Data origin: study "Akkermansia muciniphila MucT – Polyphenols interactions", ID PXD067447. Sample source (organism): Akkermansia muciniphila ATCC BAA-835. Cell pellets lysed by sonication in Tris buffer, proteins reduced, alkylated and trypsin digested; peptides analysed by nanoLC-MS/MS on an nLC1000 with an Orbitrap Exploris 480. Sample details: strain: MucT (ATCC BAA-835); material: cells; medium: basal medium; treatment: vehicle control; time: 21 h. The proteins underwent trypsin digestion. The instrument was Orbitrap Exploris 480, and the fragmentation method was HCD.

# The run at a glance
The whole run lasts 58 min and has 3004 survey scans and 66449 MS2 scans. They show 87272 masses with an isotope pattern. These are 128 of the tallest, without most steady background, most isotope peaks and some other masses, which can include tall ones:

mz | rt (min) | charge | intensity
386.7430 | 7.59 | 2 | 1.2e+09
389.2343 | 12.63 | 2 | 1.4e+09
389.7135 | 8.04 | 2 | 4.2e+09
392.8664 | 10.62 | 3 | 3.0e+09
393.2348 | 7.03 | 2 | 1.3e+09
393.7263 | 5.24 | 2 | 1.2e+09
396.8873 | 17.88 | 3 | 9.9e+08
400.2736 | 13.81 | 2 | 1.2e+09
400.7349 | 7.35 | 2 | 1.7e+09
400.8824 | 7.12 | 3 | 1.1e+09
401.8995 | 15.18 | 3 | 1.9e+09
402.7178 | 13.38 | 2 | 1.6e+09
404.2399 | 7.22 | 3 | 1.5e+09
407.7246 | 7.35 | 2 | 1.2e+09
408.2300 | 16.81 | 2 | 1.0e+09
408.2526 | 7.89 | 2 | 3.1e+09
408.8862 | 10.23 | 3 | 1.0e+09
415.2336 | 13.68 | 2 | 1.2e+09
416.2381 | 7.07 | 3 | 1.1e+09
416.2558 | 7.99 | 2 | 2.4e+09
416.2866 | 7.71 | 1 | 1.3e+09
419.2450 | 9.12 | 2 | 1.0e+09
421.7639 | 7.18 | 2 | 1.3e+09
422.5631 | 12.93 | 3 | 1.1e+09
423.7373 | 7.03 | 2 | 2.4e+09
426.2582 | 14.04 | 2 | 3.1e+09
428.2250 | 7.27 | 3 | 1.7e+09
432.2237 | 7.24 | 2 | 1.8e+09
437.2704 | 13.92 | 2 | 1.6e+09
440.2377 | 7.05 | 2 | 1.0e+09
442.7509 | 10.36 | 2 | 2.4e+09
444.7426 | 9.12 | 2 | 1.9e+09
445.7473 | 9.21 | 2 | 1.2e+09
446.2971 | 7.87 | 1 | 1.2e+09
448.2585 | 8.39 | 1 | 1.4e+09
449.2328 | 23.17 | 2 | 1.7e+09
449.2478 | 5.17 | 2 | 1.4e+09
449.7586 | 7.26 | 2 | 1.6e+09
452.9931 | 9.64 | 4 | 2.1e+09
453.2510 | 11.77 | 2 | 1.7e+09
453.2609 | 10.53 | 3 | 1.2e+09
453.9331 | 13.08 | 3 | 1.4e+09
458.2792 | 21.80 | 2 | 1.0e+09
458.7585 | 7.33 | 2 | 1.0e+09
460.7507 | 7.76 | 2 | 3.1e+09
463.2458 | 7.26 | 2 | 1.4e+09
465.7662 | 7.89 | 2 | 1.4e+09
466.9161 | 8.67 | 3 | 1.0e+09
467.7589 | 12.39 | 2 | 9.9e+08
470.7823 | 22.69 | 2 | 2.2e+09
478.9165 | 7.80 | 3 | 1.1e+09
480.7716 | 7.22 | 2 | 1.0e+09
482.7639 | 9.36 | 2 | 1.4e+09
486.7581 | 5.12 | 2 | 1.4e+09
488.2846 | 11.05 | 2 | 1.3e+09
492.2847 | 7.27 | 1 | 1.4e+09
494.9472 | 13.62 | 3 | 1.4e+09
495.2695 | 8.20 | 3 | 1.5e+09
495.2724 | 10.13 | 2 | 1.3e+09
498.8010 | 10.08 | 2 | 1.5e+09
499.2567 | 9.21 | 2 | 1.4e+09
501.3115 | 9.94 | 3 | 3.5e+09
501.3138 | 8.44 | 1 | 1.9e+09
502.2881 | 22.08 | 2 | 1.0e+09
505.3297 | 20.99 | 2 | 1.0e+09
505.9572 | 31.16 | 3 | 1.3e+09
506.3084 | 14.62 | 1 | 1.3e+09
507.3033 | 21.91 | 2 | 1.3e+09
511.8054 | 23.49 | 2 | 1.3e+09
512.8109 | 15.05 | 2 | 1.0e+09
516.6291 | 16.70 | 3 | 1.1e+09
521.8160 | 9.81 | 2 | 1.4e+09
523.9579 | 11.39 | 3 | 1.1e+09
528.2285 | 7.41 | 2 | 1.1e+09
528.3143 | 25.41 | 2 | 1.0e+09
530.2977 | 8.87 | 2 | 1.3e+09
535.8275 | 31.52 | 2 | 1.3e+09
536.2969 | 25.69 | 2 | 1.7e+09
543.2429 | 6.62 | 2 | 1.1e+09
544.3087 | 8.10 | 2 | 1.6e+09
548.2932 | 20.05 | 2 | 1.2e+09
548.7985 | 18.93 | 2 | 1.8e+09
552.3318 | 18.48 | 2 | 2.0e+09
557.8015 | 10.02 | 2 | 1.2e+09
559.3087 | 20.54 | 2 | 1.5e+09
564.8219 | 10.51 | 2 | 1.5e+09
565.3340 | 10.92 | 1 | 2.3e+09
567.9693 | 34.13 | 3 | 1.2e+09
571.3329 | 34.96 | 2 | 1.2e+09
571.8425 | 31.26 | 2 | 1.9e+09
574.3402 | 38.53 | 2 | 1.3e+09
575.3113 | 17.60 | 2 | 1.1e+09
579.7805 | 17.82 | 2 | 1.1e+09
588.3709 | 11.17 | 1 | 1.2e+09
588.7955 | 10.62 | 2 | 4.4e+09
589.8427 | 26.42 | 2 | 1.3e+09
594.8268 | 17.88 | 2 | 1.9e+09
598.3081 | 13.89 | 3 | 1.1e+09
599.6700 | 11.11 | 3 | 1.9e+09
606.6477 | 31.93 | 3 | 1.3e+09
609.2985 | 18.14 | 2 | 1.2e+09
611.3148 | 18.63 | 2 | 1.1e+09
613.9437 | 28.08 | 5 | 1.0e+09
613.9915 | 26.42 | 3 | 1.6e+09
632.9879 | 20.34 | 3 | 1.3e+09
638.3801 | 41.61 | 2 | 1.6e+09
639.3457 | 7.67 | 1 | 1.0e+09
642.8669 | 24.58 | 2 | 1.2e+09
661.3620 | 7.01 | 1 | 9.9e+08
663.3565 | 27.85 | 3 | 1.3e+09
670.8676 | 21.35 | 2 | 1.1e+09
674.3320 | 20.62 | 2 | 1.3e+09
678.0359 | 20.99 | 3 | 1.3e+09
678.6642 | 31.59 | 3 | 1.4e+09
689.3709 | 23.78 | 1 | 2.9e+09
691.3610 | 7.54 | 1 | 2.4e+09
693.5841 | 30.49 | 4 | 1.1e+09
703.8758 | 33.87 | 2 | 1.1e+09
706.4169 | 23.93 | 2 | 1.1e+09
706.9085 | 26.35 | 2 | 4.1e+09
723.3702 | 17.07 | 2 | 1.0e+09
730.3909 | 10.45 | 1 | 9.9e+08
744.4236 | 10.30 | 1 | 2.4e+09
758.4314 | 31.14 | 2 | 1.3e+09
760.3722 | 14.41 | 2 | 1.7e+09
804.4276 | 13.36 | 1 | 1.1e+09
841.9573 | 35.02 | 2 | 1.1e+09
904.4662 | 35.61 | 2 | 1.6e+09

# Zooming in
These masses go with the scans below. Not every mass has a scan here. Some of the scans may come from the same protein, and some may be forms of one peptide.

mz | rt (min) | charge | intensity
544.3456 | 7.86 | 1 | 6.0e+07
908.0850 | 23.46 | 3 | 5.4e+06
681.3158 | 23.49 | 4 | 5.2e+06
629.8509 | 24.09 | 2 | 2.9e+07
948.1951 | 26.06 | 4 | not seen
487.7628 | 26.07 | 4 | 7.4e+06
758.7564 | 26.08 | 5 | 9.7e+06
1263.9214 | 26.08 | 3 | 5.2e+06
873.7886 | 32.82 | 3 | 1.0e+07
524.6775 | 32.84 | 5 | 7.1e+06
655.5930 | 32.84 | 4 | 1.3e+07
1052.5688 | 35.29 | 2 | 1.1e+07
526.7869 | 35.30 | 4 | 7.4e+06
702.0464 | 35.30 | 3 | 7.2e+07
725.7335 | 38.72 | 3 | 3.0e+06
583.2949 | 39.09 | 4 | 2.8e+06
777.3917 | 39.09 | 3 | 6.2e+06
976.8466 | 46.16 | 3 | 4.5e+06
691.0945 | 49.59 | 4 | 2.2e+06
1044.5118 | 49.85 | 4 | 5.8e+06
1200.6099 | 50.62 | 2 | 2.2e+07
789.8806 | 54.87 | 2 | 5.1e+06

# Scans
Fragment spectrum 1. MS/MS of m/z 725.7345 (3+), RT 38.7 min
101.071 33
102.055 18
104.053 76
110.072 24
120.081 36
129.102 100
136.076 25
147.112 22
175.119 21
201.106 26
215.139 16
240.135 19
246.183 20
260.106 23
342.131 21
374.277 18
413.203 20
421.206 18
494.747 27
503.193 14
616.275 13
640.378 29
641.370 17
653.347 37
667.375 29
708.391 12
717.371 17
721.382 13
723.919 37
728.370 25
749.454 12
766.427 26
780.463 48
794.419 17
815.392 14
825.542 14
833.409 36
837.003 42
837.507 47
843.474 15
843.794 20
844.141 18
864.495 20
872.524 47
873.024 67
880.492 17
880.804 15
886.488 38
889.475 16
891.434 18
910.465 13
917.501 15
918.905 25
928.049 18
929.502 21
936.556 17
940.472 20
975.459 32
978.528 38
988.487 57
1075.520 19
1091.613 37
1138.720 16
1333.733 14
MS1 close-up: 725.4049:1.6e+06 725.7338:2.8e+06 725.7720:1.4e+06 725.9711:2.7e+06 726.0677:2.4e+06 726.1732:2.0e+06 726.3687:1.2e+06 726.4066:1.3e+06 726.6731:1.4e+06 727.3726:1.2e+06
Possible identities:
1. GDMQALLLNKINDEFVKVK, 99%
Protein: Hyalurononglucosaminidase (Amuc_0052, B2ULA9)
Interpreted peaks: 101.071 [Q immonium], 102.055 [E immonium], 104.053 [M immonium], 120.081 [F immonium], 129.102 [y(1)-H2O], 147.112 [y(1)], 246.183 [y(2)], 374.277 [y(3)], 503.193 [b(5)], 616.275 [b(6)], 667.375 [y(11)(2+)], 723.919 [y(12)(2+)], 749.454 [y(6)], 780.463 [y(13)(2+)], 837.003 [y(14)(2+)], 837.507 [y(14)(2+)+i], 864.495 [y(7)], 872.524 [y(15)(2+)], 873.024 [y(15)(2+)+i], 928.049 [y(16)-NH3(2+)], 936.556 [y(16)(2+)], 978.528 [y(8)], 1091.613 [y(9)], 1333.733 [y(11)]

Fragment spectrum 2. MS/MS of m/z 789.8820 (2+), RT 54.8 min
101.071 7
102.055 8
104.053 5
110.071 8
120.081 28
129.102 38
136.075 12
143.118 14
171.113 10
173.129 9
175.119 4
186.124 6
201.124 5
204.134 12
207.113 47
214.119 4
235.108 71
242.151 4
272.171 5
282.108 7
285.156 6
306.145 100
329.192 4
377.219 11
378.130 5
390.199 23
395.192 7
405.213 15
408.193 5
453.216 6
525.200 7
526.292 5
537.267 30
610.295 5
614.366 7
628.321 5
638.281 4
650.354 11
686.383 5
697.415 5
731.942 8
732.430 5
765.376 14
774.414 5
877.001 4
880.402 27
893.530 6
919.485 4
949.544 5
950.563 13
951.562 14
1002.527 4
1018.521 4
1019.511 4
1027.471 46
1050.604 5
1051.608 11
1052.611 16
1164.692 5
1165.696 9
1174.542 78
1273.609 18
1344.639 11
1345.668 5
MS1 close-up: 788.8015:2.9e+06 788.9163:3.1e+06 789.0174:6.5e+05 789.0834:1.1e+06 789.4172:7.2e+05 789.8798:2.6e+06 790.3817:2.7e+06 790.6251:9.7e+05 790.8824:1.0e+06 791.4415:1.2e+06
Possible identities:
1. SFAVFFDDIFGEGK, 99%
Protein: Hyalurononglucosaminidase (Amuc_0052, B2ULA9)
Interpreted peaks: 102.055 [E immonium], 120.081 [F immonium], 129.102 [y(1)-H2O], 143.118 [int. AV-CO], 171.113 [int. AV], 186.124 [y(2)-H2O], 204.134 [y(2)], 207.113 [a(2)], 235.108 [b(2)], 306.145 [b(3)], 377.219 [a(4)], 378.130 [int. FDD], 390.199 [y(4)], 405.213 [b(4)], 525.200 [int. FFDD], 537.267 [y(5)], 650.354 [y(6)], 765.376 [y(7)], 880.402 [y(8)], 1027.471 [y(9)], 1174.542 [y(10)], 1273.609 [y(11)], 1344.639 [y(12)]

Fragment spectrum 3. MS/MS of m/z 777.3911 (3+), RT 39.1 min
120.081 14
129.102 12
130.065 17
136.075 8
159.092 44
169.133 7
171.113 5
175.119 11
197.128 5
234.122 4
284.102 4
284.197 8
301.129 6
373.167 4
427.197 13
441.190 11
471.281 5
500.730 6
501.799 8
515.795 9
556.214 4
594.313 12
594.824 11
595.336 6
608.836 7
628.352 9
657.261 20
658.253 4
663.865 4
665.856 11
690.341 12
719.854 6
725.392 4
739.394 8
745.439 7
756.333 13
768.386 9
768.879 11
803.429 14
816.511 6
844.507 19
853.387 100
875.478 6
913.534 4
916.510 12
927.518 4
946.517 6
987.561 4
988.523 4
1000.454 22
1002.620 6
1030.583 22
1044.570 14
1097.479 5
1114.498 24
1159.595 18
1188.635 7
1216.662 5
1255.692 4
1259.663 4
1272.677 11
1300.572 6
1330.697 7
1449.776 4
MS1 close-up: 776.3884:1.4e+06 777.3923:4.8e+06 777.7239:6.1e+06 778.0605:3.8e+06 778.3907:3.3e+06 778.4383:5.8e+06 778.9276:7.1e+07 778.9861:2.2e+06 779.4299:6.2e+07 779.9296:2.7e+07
Possible identities:
1. IKRPSYVWWNFPVTDYCR, 99%
Protein: Hyalurononglucosaminidase (Amuc_0052, B2ULA9)
Interpreted peaks: 120.081 [F immonium], 136.075 [Y immonium], 159.092 [W immonium], 169.133 [int. PV-CO], 175.119 [y(1)], 197.128 [int. PV], 301.129 [int. WN], 373.167 [int. WW], 427.197 [y(7)(2+)], 441.190 [y(3)], 500.730 [y(8)(2+)], 515.795 [b(8)(2+)], 556.214 [y(4)], 608.836 [b(9)(2+)], 657.261 [y(5)], 665.856 [b(10)(2+)], 739.394 [b(11)(2+)], 745.439 [b(6)], 756.333 [y(6)], 816.511 [a(7)], 844.507 [b(7)], 853.387 [y(7)], 1000.454 [y(8)], 1030.583 [b(8)], 1097.479 [y(9)-NH3], 1114.498 [y(9)], 1216.662 [b(9)], 1300.572 [y(10)], 1330.697 [b(10)]

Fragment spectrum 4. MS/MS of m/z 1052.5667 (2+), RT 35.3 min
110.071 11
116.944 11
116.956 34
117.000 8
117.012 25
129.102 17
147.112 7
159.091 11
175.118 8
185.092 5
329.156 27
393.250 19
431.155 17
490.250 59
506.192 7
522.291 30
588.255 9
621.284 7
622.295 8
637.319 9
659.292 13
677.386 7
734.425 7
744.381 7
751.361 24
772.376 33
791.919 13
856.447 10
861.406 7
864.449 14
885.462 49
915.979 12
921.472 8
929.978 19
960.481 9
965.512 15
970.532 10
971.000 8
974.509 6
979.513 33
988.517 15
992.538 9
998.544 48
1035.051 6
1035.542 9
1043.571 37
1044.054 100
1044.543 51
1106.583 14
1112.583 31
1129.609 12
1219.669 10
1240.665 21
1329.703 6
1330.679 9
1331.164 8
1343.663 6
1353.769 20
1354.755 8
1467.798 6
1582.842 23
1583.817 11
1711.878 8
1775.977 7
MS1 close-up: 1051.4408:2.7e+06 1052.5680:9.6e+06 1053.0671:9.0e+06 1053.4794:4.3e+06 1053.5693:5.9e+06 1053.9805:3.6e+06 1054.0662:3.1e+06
Possible identities:
1. RGDMQALLLNKINDEFVK, 99%
Protein: Hyalurononglucosaminidase (Amuc_0052, B2ULA9)
Interpreted peaks: 129.102 [y(1)-H2O], 147.112 [y(1)], 329.156 [b(3)], 393.250 [y(3)], 522.291 [y(4)], 588.255 [b(5)], 637.319 [y(5)], 659.292 [b(6)], 677.386 [b(12)(2+)], 744.381 [a(7)], 751.361 [y(6)], 772.376 [b(7)], 791.919 [b(14)(2+)], 856.447 [b(15)(2+)], 864.449 [y(7)], 885.462 [b(8)], 921.472 [b(16)-NH3(2+)], 929.978 [b(16)(2+)], 965.512 [y(17)-H2O(2+)], 971.000 [b(17)-NH3(2+)], 974.509 [y(17)(2+)], 979.513 [b(17)(2+)], 992.538 [y(8)], 998.544 [b(9)], 1044.054 [precursor-NH3(2+)], 1106.583 [y(9)], 1112.583 [b(10)], 1219.669 [y(10)], 1353.769 [b(12)], 1467.798 [b(13)], 1582.842 [b(14)], 1711.878 [b(15)], 1775.977 [y(15)]

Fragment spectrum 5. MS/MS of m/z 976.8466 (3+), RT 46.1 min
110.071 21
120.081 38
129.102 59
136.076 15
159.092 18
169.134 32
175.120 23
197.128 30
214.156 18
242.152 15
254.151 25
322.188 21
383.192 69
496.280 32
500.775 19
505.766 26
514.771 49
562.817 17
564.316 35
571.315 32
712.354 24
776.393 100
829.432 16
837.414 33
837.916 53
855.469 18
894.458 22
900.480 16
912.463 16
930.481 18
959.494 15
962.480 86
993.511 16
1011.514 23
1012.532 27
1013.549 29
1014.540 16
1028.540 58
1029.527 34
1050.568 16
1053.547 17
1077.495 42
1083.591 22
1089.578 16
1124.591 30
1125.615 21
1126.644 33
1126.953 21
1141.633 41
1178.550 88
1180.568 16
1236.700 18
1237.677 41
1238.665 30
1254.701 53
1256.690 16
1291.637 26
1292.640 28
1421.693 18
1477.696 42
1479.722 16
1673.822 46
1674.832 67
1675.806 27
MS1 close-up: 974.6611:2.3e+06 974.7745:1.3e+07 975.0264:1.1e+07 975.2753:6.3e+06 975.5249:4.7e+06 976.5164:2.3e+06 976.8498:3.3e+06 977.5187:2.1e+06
Possible identities:
1. QLGTKTGGEGVILPVGEITDWPDIEFR picked at isotope +1, 99%
Protein: Hyalurononglucosaminidase (Amuc_0052, B2ULA9)
Interpreted peaks: 120.081 [F immonium], 159.092 [W immonium], 169.134 [int. PV-CO], 175.120 [y(1)], 197.128 [int. PV], 214.156 [a(2)], 242.152 [b(2)], 254.151 [int. PVG], 322.188 [y(2)], 383.192 [b(4)-NH3], 496.280 [int. PVGEI], 505.766 [b(11)-H2O(2+)], 514.771 [b(11)(2+)], 564.316 [y(4)], 571.315 [b(12)(2+)], 776.393 [y(6)], 837.414 [y(14)(2+)], 837.916 [y(14)(2+)+i], 962.480 [y(7)], 1011.514 [b(11)-NH3], 1028.540 [b(11)], 1077.495 [y(8)], 1124.591 [b(12)-NH3], 1141.633 [b(12)], 1178.550 [y(9)], 1236.700 [b(13)-H2O], 1237.677 [b(13)-NH3], 1254.701 [b(13)], 1291.637 [y(10)], 1292.640 [y(10)+i], 1477.696 [y(12)], 1673.822 [y(14)], 1674.832 [y(14)+i]

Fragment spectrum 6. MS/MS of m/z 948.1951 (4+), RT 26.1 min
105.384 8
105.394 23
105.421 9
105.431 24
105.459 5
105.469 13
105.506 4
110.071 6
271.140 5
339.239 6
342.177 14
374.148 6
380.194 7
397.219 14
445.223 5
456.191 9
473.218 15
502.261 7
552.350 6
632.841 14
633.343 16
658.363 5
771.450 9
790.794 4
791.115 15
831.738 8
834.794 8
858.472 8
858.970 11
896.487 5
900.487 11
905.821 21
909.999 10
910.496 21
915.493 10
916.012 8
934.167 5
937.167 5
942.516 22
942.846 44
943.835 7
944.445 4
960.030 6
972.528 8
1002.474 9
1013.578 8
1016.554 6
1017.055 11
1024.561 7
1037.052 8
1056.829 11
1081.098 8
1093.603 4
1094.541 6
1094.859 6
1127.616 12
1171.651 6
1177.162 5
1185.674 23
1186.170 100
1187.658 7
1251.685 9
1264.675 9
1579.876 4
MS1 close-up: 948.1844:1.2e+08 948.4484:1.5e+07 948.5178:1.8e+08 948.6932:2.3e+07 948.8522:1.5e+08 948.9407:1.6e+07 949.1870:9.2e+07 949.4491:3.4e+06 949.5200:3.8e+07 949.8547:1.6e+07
Possible identities:
1. MNTYIYGPKDDPYHSSPHWRDPYPADQAAQIR, 60%
2. other, 40%
Protein: Hyalurononglucosaminidase (Amuc_0052, B2ULA9), if the peptide is right
Interpreted peaks: 110.071 [H immonium]
Likely interfering peptide: VGNAMPLKNVPLGTSVHNIEIRPGSGGK (3+), giving 271.140 [b(3)], 342.177 [b(4)], 473.218 [b(5)], 502.261 [y(6)], 658.363 [y(7)], 771.450 [y(8)], 900.487 [y(9)], 1013.578 [y(10)], 1024.561 [b(10)], 1127.616 [y(11)], 1264.675 [y(12)]

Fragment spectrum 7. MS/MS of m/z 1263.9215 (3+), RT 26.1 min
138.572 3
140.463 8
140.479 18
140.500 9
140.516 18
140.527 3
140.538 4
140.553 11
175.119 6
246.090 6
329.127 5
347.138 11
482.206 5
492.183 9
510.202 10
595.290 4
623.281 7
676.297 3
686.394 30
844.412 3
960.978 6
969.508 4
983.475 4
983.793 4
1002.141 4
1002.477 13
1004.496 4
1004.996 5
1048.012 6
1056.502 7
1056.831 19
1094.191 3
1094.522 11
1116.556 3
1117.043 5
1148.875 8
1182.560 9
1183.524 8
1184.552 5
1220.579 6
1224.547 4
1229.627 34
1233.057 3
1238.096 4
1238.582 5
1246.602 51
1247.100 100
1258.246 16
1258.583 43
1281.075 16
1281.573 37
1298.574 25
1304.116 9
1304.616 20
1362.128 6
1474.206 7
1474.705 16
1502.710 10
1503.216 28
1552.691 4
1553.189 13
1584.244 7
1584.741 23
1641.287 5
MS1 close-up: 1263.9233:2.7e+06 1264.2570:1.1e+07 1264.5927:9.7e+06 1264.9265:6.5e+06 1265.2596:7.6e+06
Possible identities:
1. MNTYIYGPKDDPYHSSPHWRDPYPADQAAQIR, 99%
Protein: Hyalurononglucosaminidase (Amuc_0052, B2ULA9)
Interpreted peaks: 175.119 [y(1)], 246.090 [b(2)], 329.127 [b(3)-H2O], 347.138 [b(3)], 482.206 [a(4)], 510.202 [b(4)], 595.290 [a(5)], 623.281 [b(5)], 686.394 [y(6)], 960.978 [y(16)(2+)], 969.508 [y(9)], 1004.496 [y(17)(2+)], 1004.996 [y(17)(2+)+i], 1048.012 [y(18)(2+)], 1116.556 [y(19)(2+)], 1229.627 [y(11)], 1238.096 [y(21)-NH3(2+)], 1246.602 [y(21)(2+)], 1247.100 [y(21)(2+)+i], 1258.246 [precursor-NH3(3+)], 1258.583 [precursor-NH3(3+)+i], 1281.075 [b(21)(2+)], 1281.573 [b(21)(2+)+i], 1298.574 [b(11)], 1304.116 [y(22)(2+)], 1304.616 [y(22)(2+)+i], 1474.206 [y(25)(2+)], 1474.705 [y(25)(2+)+i], 1502.710 [y(26)(2+)], 1503.216 [y(26)(2+)+i], 1552.691 [b(26)(2+)], 1553.189 [b(26)(2+)+i], 1584.244 [y(27)(2+)], 1584.741 [y(27)(2+)+i]

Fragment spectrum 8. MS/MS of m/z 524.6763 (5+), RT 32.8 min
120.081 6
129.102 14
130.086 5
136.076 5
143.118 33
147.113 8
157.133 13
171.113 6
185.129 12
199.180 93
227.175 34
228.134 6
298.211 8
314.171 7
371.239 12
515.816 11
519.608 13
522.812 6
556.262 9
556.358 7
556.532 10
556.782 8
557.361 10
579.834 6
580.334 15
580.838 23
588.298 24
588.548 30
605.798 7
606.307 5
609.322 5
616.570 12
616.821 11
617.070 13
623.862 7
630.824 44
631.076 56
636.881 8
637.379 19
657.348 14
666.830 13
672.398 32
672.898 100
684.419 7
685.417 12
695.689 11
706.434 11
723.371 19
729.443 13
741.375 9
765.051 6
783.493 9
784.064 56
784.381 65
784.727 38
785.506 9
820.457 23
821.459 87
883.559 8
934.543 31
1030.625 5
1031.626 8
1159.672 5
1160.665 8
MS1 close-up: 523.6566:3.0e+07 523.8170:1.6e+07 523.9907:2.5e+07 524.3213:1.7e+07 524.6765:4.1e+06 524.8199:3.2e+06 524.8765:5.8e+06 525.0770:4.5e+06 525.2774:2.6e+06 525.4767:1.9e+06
Possible identities:
1. VGIGAHDERGAFYAMQTLRQLGTK, 90%
Protein: Hyalurononglucosaminidase (Amuc_0052, B2ULA9)
Interpreted peaks: 120.081 [F immonium], 129.102 [a(2)], 130.086 [y(1)-NH3], 136.076 [Y immonium], 147.113 [y(1)], 519.608 [y(13)(3+)], 522.812 [y(9)(2+)], 605.798 [b(12)(2+)], 657.348 [y(17)(3+)], 684.419 [y(6)-H2O], 695.689 [y(18)(3+)], 741.375 [y(19)(3+)], 765.051 [y(20)(3+)], 784.064 [y(21)(3+)]

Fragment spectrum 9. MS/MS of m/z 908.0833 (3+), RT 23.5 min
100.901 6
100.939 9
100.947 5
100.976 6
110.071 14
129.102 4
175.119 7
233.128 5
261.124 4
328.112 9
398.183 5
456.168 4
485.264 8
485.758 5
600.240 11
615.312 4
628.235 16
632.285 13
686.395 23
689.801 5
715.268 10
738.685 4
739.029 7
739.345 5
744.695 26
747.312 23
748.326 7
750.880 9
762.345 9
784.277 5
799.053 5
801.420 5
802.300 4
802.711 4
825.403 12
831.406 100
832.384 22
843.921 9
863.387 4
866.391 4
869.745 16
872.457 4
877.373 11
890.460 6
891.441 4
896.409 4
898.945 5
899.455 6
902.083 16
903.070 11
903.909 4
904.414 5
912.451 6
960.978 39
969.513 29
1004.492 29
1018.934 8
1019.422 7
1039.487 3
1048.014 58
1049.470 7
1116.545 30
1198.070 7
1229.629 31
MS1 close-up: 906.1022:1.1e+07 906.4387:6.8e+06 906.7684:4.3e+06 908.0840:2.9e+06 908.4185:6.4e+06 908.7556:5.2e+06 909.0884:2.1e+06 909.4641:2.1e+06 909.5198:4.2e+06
Relative to scan 7, this peptide measures about 1067.51 Da lighter. Recurring here: that scan's y(1), y(6), y(9), y(11), y(16)(2+), y(17)(2+), y(18)(2+) and y(19)(2+). Moved by the same mass, divided by the ion's charge: scan 7's b(21)(2+) to 747.312 (b(12)(2+) here), b(26)(2+) to 1018.934 (b(17)(2+) here).
Possible identities:
1. DDPYHSSPHWRDPYPADQAAQIR, 99%
Protein: Hyalurononglucosaminidase (Amuc_0052, B2ULA9)
Interpreted peaks: 110.071 [H immonium], 175.119 [y(1)], 233.128 [int. PY-CO], 261.124 [int. PY], 328.112 [b(3)], 398.183 [int. PYH], 485.264 [y(9)(2+)], 600.240 [a(5)], 615.312 [y(11)(2+)], 628.235 [b(5)], 686.395 [y(6)], 689.801 [b(11)(2+)], 715.268 [b(6)], 747.312 [b(12)(2+)], 750.880 [y(13)(2+)], 799.053 [y(20)(3+)], 801.420 [y(7)], 802.300 [b(7)], 831.406 [y(21)(3+)], 843.921 [y(14)(2+)], 869.745 [y(22)(3+)], 872.457 [y(8)], 877.373 [b(14)(2+)], 902.083 [precursor-H2O(3+)], 912.451 [y(15)(2+)], 960.978 [y(16)(2+)], 969.513 [y(9)], 1004.492 [y(17)(2+)], 1018.934 [b(17)(2+)], 1039.487 [y(18)-NH3(2+)], 1048.014 [y(18)(2+)], 1116.545 [y(19)(2+)], 1198.070 [y(20)(2+)], 1229.629 [y(11)]

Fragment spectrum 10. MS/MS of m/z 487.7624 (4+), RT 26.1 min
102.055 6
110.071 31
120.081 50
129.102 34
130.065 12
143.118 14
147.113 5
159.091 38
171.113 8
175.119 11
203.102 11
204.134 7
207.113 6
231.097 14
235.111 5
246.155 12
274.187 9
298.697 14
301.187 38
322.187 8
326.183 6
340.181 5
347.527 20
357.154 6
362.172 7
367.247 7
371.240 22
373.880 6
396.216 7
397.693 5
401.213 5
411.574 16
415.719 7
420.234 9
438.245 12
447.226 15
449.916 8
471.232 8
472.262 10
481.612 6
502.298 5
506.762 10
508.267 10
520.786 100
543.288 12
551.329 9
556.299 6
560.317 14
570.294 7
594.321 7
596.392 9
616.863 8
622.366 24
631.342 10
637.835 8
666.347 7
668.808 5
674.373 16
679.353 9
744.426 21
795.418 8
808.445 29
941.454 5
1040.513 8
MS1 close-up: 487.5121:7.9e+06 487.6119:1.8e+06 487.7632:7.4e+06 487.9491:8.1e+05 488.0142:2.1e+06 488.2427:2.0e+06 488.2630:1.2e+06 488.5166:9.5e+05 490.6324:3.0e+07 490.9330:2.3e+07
Possible identities:
1. VAKENHVDFVWAIHPGK picked at isotope +1, 99%
Protein: Hyalurononglucosaminidase (Amuc_0052, B2ULA9)
Interpreted peaks: 102.055 [E immonium], 110.071 [H immonium], 120.081 [F immonium], 129.102 [y(1)-H2O], 143.118 [a(2)], 147.113 [y(1)], 159.091 [W immonium], 171.113 [b(2)], 204.134 [y(2)], 301.187 [y(3)], 322.187 [int. AIH], 340.181 [b(6)(2+)], 362.172 [int. VDF], 396.216 [y(7)-NH3(2+)], 420.234 [y(4)-H2O], 438.245 [y(4)], 447.226 [b(8)(2+)], 508.267 [int. WAIH], 551.329 [y(5)], 570.294 [b(10)(2+)], 622.366 [y(6)], 679.353 [b(6)], 808.445 [y(7)], 1040.513 [b(9)]

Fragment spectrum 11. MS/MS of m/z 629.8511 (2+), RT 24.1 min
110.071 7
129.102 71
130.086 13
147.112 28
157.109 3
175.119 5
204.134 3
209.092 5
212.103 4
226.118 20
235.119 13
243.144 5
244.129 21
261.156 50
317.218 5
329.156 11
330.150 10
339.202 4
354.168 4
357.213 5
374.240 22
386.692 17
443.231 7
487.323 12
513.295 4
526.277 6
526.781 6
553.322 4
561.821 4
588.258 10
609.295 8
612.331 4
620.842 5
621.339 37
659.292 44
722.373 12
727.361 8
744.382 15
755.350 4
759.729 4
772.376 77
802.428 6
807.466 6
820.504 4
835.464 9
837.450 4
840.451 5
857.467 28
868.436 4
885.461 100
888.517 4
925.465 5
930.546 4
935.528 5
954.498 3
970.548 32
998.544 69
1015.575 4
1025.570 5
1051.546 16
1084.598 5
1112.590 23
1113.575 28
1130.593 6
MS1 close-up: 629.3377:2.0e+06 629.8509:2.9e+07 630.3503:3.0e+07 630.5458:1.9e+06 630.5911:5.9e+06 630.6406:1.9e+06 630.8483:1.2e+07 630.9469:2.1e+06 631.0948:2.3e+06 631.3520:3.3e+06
Compared with scan 4, the neutral mass is about 845.43 Da lighter. The peaks in common include scan 4's b(3), b(5), b(6), b(7), b(8), b(9), b(10) and y(1). Moved by the same mass: that scan's y(9) to 261.156 (y(2) here), y(10) to 374.240 (y(3) here), y(15) to 930.546 (y(8) here).
Possible identities:
1. RGDMQALLLNK, 99%
Protein: Hyalurononglucosaminidase (Amuc_0052, B2ULA9)
Interpreted peaks: 129.102 [y(1)-H2O], 130.086 [y(1)-NH3], 147.112 [y(1)], 243.144 [y(2)-H2O], 244.129 [y(2)-NH3], 261.156 [y(2)], 329.156 [b(3)], 330.150 [b(6)(2+)], 357.213 [y(3)-NH3], 374.240 [y(3)], 386.692 [b(7)(2+)], 443.231 [b(8)(2+)], 487.323 [y(4)], 588.258 [b(5)], 620.842 [precursor-H2O(2+)], 621.339 [precursor-NH3(2+)], 659.292 [b(6)], 744.382 [a(7)], 755.350 [b(7)-NH3], 772.376 [b(7)], 857.467 [a(8)], 868.436 [b(8)-NH3], 885.461 [b(8)], 930.546 [y(8)], 970.548 [a(9)], 998.544 [b(9)], 1084.598 [a(10)], 1112.590 [b(10)]

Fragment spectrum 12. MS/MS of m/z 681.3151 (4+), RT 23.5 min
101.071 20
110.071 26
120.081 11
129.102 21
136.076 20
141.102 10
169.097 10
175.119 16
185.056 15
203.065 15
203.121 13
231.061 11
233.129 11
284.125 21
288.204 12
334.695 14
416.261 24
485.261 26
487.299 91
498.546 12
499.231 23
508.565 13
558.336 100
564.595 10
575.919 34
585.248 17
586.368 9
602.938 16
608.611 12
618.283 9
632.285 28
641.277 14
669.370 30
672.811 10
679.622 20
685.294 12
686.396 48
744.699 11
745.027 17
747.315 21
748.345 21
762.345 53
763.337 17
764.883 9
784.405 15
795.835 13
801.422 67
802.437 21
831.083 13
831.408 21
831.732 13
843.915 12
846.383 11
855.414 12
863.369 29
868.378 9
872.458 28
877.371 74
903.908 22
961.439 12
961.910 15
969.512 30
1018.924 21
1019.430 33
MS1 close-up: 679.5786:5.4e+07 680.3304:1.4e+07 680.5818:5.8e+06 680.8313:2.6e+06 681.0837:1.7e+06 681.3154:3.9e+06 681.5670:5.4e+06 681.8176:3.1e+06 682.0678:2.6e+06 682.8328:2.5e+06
Same neutral mass as scan 9, at another charge and at about the same time. The peaks in common include scan 9's y(1), y(6), y(7), y(8), y(9), y(9)(2+), y(14)(2+) and y(21)(3+).
Possible identities:
1. DDPYHSSPHWRDPYPADQAAQIR, 99%
Protein: Hyalurononglucosaminidase (Amuc_0052, B2ULA9)
Interpreted peaks: 101.071 [Q immonium], 110.071 [H immonium], 136.076 [Y immonium], 141.102 [int. PA-CO], 169.097 [int. PA], 175.119 [y(1)], 203.065 [a(2)], 231.061 [b(2)], 284.125 [int. PAD], 288.204 [y(2)], 416.261 [y(3)], 485.261 [y(9)(2+)], 487.299 [y(4)], 498.546 [b(12)(3+)], 558.336 [y(5)], 585.248 [b(14)(3+)], 641.277 [b(16)(3+)], 669.370 [y(6)-NH3], 679.622 [b(17)(3+)], 686.396 [y(6)], 744.699 [y(19)(3+)], 745.027 [y(19)(3+)+i], 747.315 [b(12)(2+)], 784.405 [y(7)-NH3], 795.835 [b(13)(2+)], 801.422 [y(7)], 831.408 [y(21)(3+)], 843.915 [y(14)(2+)], 872.458 [y(8)], 877.371 [b(14)(2+)], 969.512 [y(9)], 1018.924 [b(17)(2+)], 1019.430 [b(17)(2+)+i]

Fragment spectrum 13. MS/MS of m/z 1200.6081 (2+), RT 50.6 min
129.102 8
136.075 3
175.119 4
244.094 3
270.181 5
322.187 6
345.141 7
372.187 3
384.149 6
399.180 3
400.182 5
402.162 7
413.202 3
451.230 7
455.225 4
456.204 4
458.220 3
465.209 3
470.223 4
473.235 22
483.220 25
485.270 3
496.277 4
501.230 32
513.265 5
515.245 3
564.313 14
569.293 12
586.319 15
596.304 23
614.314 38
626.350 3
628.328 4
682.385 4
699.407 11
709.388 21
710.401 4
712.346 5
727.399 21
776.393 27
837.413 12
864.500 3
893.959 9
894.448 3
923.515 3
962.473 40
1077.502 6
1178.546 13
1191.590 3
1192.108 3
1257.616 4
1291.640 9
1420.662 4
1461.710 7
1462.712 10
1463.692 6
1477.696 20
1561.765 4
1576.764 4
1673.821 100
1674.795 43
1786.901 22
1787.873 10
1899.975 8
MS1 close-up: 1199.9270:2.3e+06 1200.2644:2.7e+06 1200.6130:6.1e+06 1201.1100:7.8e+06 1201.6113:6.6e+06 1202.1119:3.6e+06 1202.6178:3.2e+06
Possible identities:
1. TGGEGVILPVGEITDWPDIEFR, 99%
Protein: Hyalurononglucosaminidase (Amuc_0052, B2ULA9)
Interpreted peaks: 175.119 [y(1)], 244.094 [int. GGE], 270.181 [int. GVI], 322.187 [y(2)], 345.141 [b(4)], 384.149 [b(5)-H2O], 402.162 [b(5)], 451.230 [y(3)], 473.235 [a(6)], 483.220 [b(6)-H2O], 496.277 [int. PVGEI], 501.230 [b(6)], 564.313 [y(4)], 586.319 [a(7)], 596.304 [b(7)-H2O], 614.314 [b(7)], 699.407 [a(8)], 709.388 [b(8)-H2O], 727.399 [b(8)], 776.393 [y(6)], 837.413 [y(14)(2+)], 893.959 [y(15)(2+)], 923.515 [b(10)], 962.473 [y(7)], 1077.502 [y(8)], 1178.546 [y(9)], 1291.640 [y(10)], 1420.662 [y(11)], 1477.696 [y(12)], 1576.764 [y(13)], 1673.821 [y(14)], 1786.901 [y(15)], 1899.975 [y(16)]

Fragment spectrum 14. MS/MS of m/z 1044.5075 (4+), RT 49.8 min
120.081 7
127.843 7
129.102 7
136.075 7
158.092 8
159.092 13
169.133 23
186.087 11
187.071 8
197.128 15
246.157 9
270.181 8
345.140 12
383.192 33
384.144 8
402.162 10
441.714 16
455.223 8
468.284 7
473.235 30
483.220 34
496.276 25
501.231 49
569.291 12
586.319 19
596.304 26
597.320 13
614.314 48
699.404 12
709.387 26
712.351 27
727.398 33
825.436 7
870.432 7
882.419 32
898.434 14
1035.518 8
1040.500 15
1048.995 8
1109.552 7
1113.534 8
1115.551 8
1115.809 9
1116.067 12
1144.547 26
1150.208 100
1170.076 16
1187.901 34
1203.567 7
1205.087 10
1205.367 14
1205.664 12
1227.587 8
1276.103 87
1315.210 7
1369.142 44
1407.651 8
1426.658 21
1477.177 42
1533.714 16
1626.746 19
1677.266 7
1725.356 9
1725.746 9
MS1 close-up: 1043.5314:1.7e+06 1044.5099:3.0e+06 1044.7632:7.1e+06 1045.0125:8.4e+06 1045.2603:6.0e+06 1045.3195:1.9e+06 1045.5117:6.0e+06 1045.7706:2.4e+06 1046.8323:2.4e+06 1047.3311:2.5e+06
Relative to scan 13, this peptide measures about 1774.80 Da heavier. Shared peaks include that scan's b(4), b(5), b(6), b(7) and b(8).
Possible identities:
1. TGGEGVILPVGEITDWPDIEFRGTVEGFYGTPWSHEAR, 99%
Protein: Hyalurononglucosaminidase (Amuc_0052, B2ULA9)
Interpreted peaks: 120.081 [F immonium], 136.075 [Y immonium], 158.092 [y(1)-NH3], 159.092 [W immonium], 169.133 [int. PV-CO], 187.071 [int. GE], 197.128 [int. PV], 246.157 [y(2)], 270.181 [int. GVI], 345.140 [b(4)], 383.192 [int. PVGE], 384.144 [b(5)-H2O], 402.162 [b(5)], 441.714 [y(7)(2+)], 473.235 [a(6)], 483.220 [b(6)-H2O], 496.276 [int. PVGEI], 501.231 [b(6)], 586.319 [a(7)], 596.304 [b(7)-H2O], 597.320 [int. PVGEIT], 614.314 [b(7)], 699.404 [a(8)], 709.387 [b(8)-H2O], 727.398 [b(8)], 882.419 [y(7)], 1040.500 [y(9)], 1048.995 [y(18)(2+)], 1113.534 [y(19)(2+)], 1150.208 [y(30)(3+)], 1170.076 [y(20)(2+)], 1187.901 [y(31)(3+)], 1203.567 [y(10)], 1227.587 [y(21)(2+)], 1276.103 [y(22)(2+)], 1369.142 [y(23)(2+)], 1407.651 [y(12)], 1426.658 [y(24)(2+)], 1477.177 [y(25)(2+)], 1533.714 [y(26)(2+)], 1626.746 [y(28)(2+)]

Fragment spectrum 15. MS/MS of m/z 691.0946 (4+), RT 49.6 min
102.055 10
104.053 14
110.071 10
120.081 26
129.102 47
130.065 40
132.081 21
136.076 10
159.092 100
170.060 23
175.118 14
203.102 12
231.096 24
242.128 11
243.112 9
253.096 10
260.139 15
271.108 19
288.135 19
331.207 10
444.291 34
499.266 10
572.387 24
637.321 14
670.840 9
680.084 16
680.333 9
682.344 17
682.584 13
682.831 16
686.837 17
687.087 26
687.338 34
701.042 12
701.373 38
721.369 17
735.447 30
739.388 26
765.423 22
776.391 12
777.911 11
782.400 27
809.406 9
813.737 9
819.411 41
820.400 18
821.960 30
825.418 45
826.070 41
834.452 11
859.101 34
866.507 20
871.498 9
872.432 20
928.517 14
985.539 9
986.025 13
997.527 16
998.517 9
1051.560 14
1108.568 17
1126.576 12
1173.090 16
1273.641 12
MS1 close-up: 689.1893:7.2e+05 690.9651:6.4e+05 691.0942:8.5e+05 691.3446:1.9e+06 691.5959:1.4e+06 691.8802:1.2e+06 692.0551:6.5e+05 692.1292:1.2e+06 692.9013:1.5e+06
Possible identities:
1. WTEEDMNNVIKKFEMMYKLGVR, 99%
Protein: Hyalurononglucosaminidase (Amuc_0052, B2ULA9)
Interpreted peaks: 102.055 [E immonium], 104.053 [M immonium], 120.081 [F immonium], 136.076 [Y immonium], 159.092 [W immonium], 175.118 [y(1)], 203.102 [int. TE-CO], 231.096 [int. TE], 260.139 [a(2)], 288.135 [b(2)], 331.207 [y(3)], 444.291 [y(4)], 499.266 [y(8)(2+)], 572.387 [y(5)], 637.321 [y(10)(2+)], 686.837 [precursor-NH3(4+)], 687.087 [precursor-NH3(4+)+i], 687.338 [precursor-NH3(4+)+2i], 701.042 [y(17)(3+)], 701.373 [y(11)(2+)], 735.447 [y(6)], 739.388 [y(18)(3+)], 765.423 [y(12)(2+)], 782.400 [y(19)(3+)], 809.406 [b(13)-H2O(2+)], 821.960 [y(13)(2+)], 825.418 [y(20)(3+)], 859.101 [y(21)(3+)], 866.507 [y(7)], 871.498 [y(14)(2+)], 928.517 [y(15)(2+)], 985.539 [y(16)(2+)], 997.527 [y(8)], 1108.568 [y(18)(2+)], 1126.576 [y(9)], 1173.090 [y(19)(2+)], 1273.641 [y(10)]

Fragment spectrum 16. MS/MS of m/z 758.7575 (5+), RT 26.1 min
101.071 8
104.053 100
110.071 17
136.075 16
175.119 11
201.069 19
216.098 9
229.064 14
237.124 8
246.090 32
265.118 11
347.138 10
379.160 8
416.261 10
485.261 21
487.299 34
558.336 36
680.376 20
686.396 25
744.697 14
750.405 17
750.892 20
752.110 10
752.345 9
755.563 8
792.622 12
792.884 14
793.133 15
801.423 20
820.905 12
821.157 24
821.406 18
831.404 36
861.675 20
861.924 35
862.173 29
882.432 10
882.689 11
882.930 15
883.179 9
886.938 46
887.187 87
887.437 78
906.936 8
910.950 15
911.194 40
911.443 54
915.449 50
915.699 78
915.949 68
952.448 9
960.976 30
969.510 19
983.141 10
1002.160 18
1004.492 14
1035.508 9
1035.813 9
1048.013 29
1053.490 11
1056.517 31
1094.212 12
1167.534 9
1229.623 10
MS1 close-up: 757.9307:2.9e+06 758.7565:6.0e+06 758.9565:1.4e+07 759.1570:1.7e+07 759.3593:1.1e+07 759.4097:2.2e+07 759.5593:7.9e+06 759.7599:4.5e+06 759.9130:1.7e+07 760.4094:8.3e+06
Same neutral mass as scan 7, in a different charge state and at about the same time. Recurring here: that scan's b(3), y(1), y(6), y(9), y(11), y(16)(2+), y(17)(2+) and y(18)(2+).
Possible identities:
1. MNTYIYGPKDDPYHSSPHWRDPYPADQAAQIR, 99%
Protein: Hyalurononglucosaminidase (Amuc_0052, B2ULA9)
Interpreted peaks: 101.071 [Q immonium], 104.053 [M immonium], 110.071 [H immonium], 136.075 [Y immonium], 175.119 [y(1)], 229.064 [b(2)-NH3], 246.090 [b(2)], 347.138 [b(3)], 379.160 [int. NTY], 416.261 [y(3)], 485.261 [y(9)(2+)], 487.299 [y(4)], 558.336 [y(5)], 686.396 [y(6)], 744.697 [y(19)(3+)], 750.892 [y(13)(2+)], 801.423 [y(7)], 831.404 [y(21)(3+)], 960.976 [y(16)(2+)], 969.510 [y(9)], 983.141 [y(25)(3+)], 1004.492 [y(17)(2+)], 1048.013 [y(18)(2+)], 1229.623 [y(11)]

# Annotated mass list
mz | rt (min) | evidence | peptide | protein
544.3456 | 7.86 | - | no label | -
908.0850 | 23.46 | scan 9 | DDPYHSSPHWRDPYPADQAAQIR | Hyalurononglucosaminidase (B2ULA9)
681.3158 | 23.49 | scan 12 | DDPYHSSPHWRDPYPADQAAQIR | Hyalurononglucosaminidase (B2ULA9)
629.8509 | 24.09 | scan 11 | RGDMQALLLNK | Hyalurononglucosaminidase (B2ULA9)
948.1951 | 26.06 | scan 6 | MNTYIYGPKDDPYHSSPHWRDPYPADQAAQIR (uncertain) | Hyalurononglucosaminidase (B2ULA9), if the peptide is right
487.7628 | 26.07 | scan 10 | VAKENHVDFVWAIHPGK picked at isotope +1 | Hyalurononglucosaminidase (B2ULA9)
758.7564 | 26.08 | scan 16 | MNTYIYGPKDDPYHSSPHWRDPYPADQAAQIR | Hyalurononglucosaminidase (B2ULA9)
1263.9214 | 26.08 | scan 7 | MNTYIYGPKDDPYHSSPHWRDPYPADQAAQIR | Hyalurononglucosaminidase (B2ULA9)
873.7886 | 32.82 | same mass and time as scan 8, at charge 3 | VGIGAHDERGAFYAMQTLRQLGTK | Hyalurononglucosaminidase (B2ULA9)
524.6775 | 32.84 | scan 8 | VGIGAHDERGAFYAMQTLRQLGTK | Hyalurononglucosaminidase (B2ULA9)
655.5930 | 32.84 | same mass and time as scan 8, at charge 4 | VGIGAHDERGAFYAMQTLRQLGTK | Hyalurononglucosaminidase (B2ULA9)
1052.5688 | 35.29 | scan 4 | RGDMQALLLNKINDEFVK | Hyalurononglucosaminidase (B2ULA9)
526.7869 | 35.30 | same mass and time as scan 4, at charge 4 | RGDMQALLLNKINDEFVK | Hyalurononglucosaminidase (B2ULA9)
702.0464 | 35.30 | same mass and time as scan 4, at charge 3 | RGDMQALLLNKINDEFVK | Hyalurononglucosaminidase (B2ULA9)
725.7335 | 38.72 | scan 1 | GDMQALLLNKINDEFVKVK | Hyalurononglucosaminidase (B2ULA9)
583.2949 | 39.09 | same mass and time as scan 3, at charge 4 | IKRPSYVWWNFPVTDYCR | Hyalurononglucosaminidase (B2ULA9)
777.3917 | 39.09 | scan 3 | IKRPSYVWWNFPVTDYCR | Hyalurononglucosaminidase (B2ULA9)
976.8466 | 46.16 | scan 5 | QLGTKTGGEGVILPVGEITDWPDIEFR picked at isotope +1 | Hyalurononglucosaminidase (B2ULA9)
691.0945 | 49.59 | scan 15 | WTEEDMNNVIKKFEMMYKLGVR | Hyalurononglucosaminidase (B2ULA9)
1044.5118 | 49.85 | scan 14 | TGGEGVILPVGEITDWPDIEFRGTVEGFYGTPWSHEAR | Hyalurononglucosaminidase (B2ULA9)
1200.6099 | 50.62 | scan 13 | TGGEGVILPVGEITDWPDIEFR | Hyalurononglucosaminidase (B2ULA9)
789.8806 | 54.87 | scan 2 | SFAVFFDDIFGEGK | Hyalurononglucosaminidase (B2ULA9)

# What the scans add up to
- Scans 1, 2, 3, 4, 5, 7, 8, 9, 10, 11, 12, 13, 14, 15 and 16: 13 peptides of Hyalurononglucosaminidase (Amuc_0052, B2ULA9). These scans cover residues 83-144, 156-187, 192-208, 212-267 and 329-346 of its 953 residues. Scan 6 may belong here too.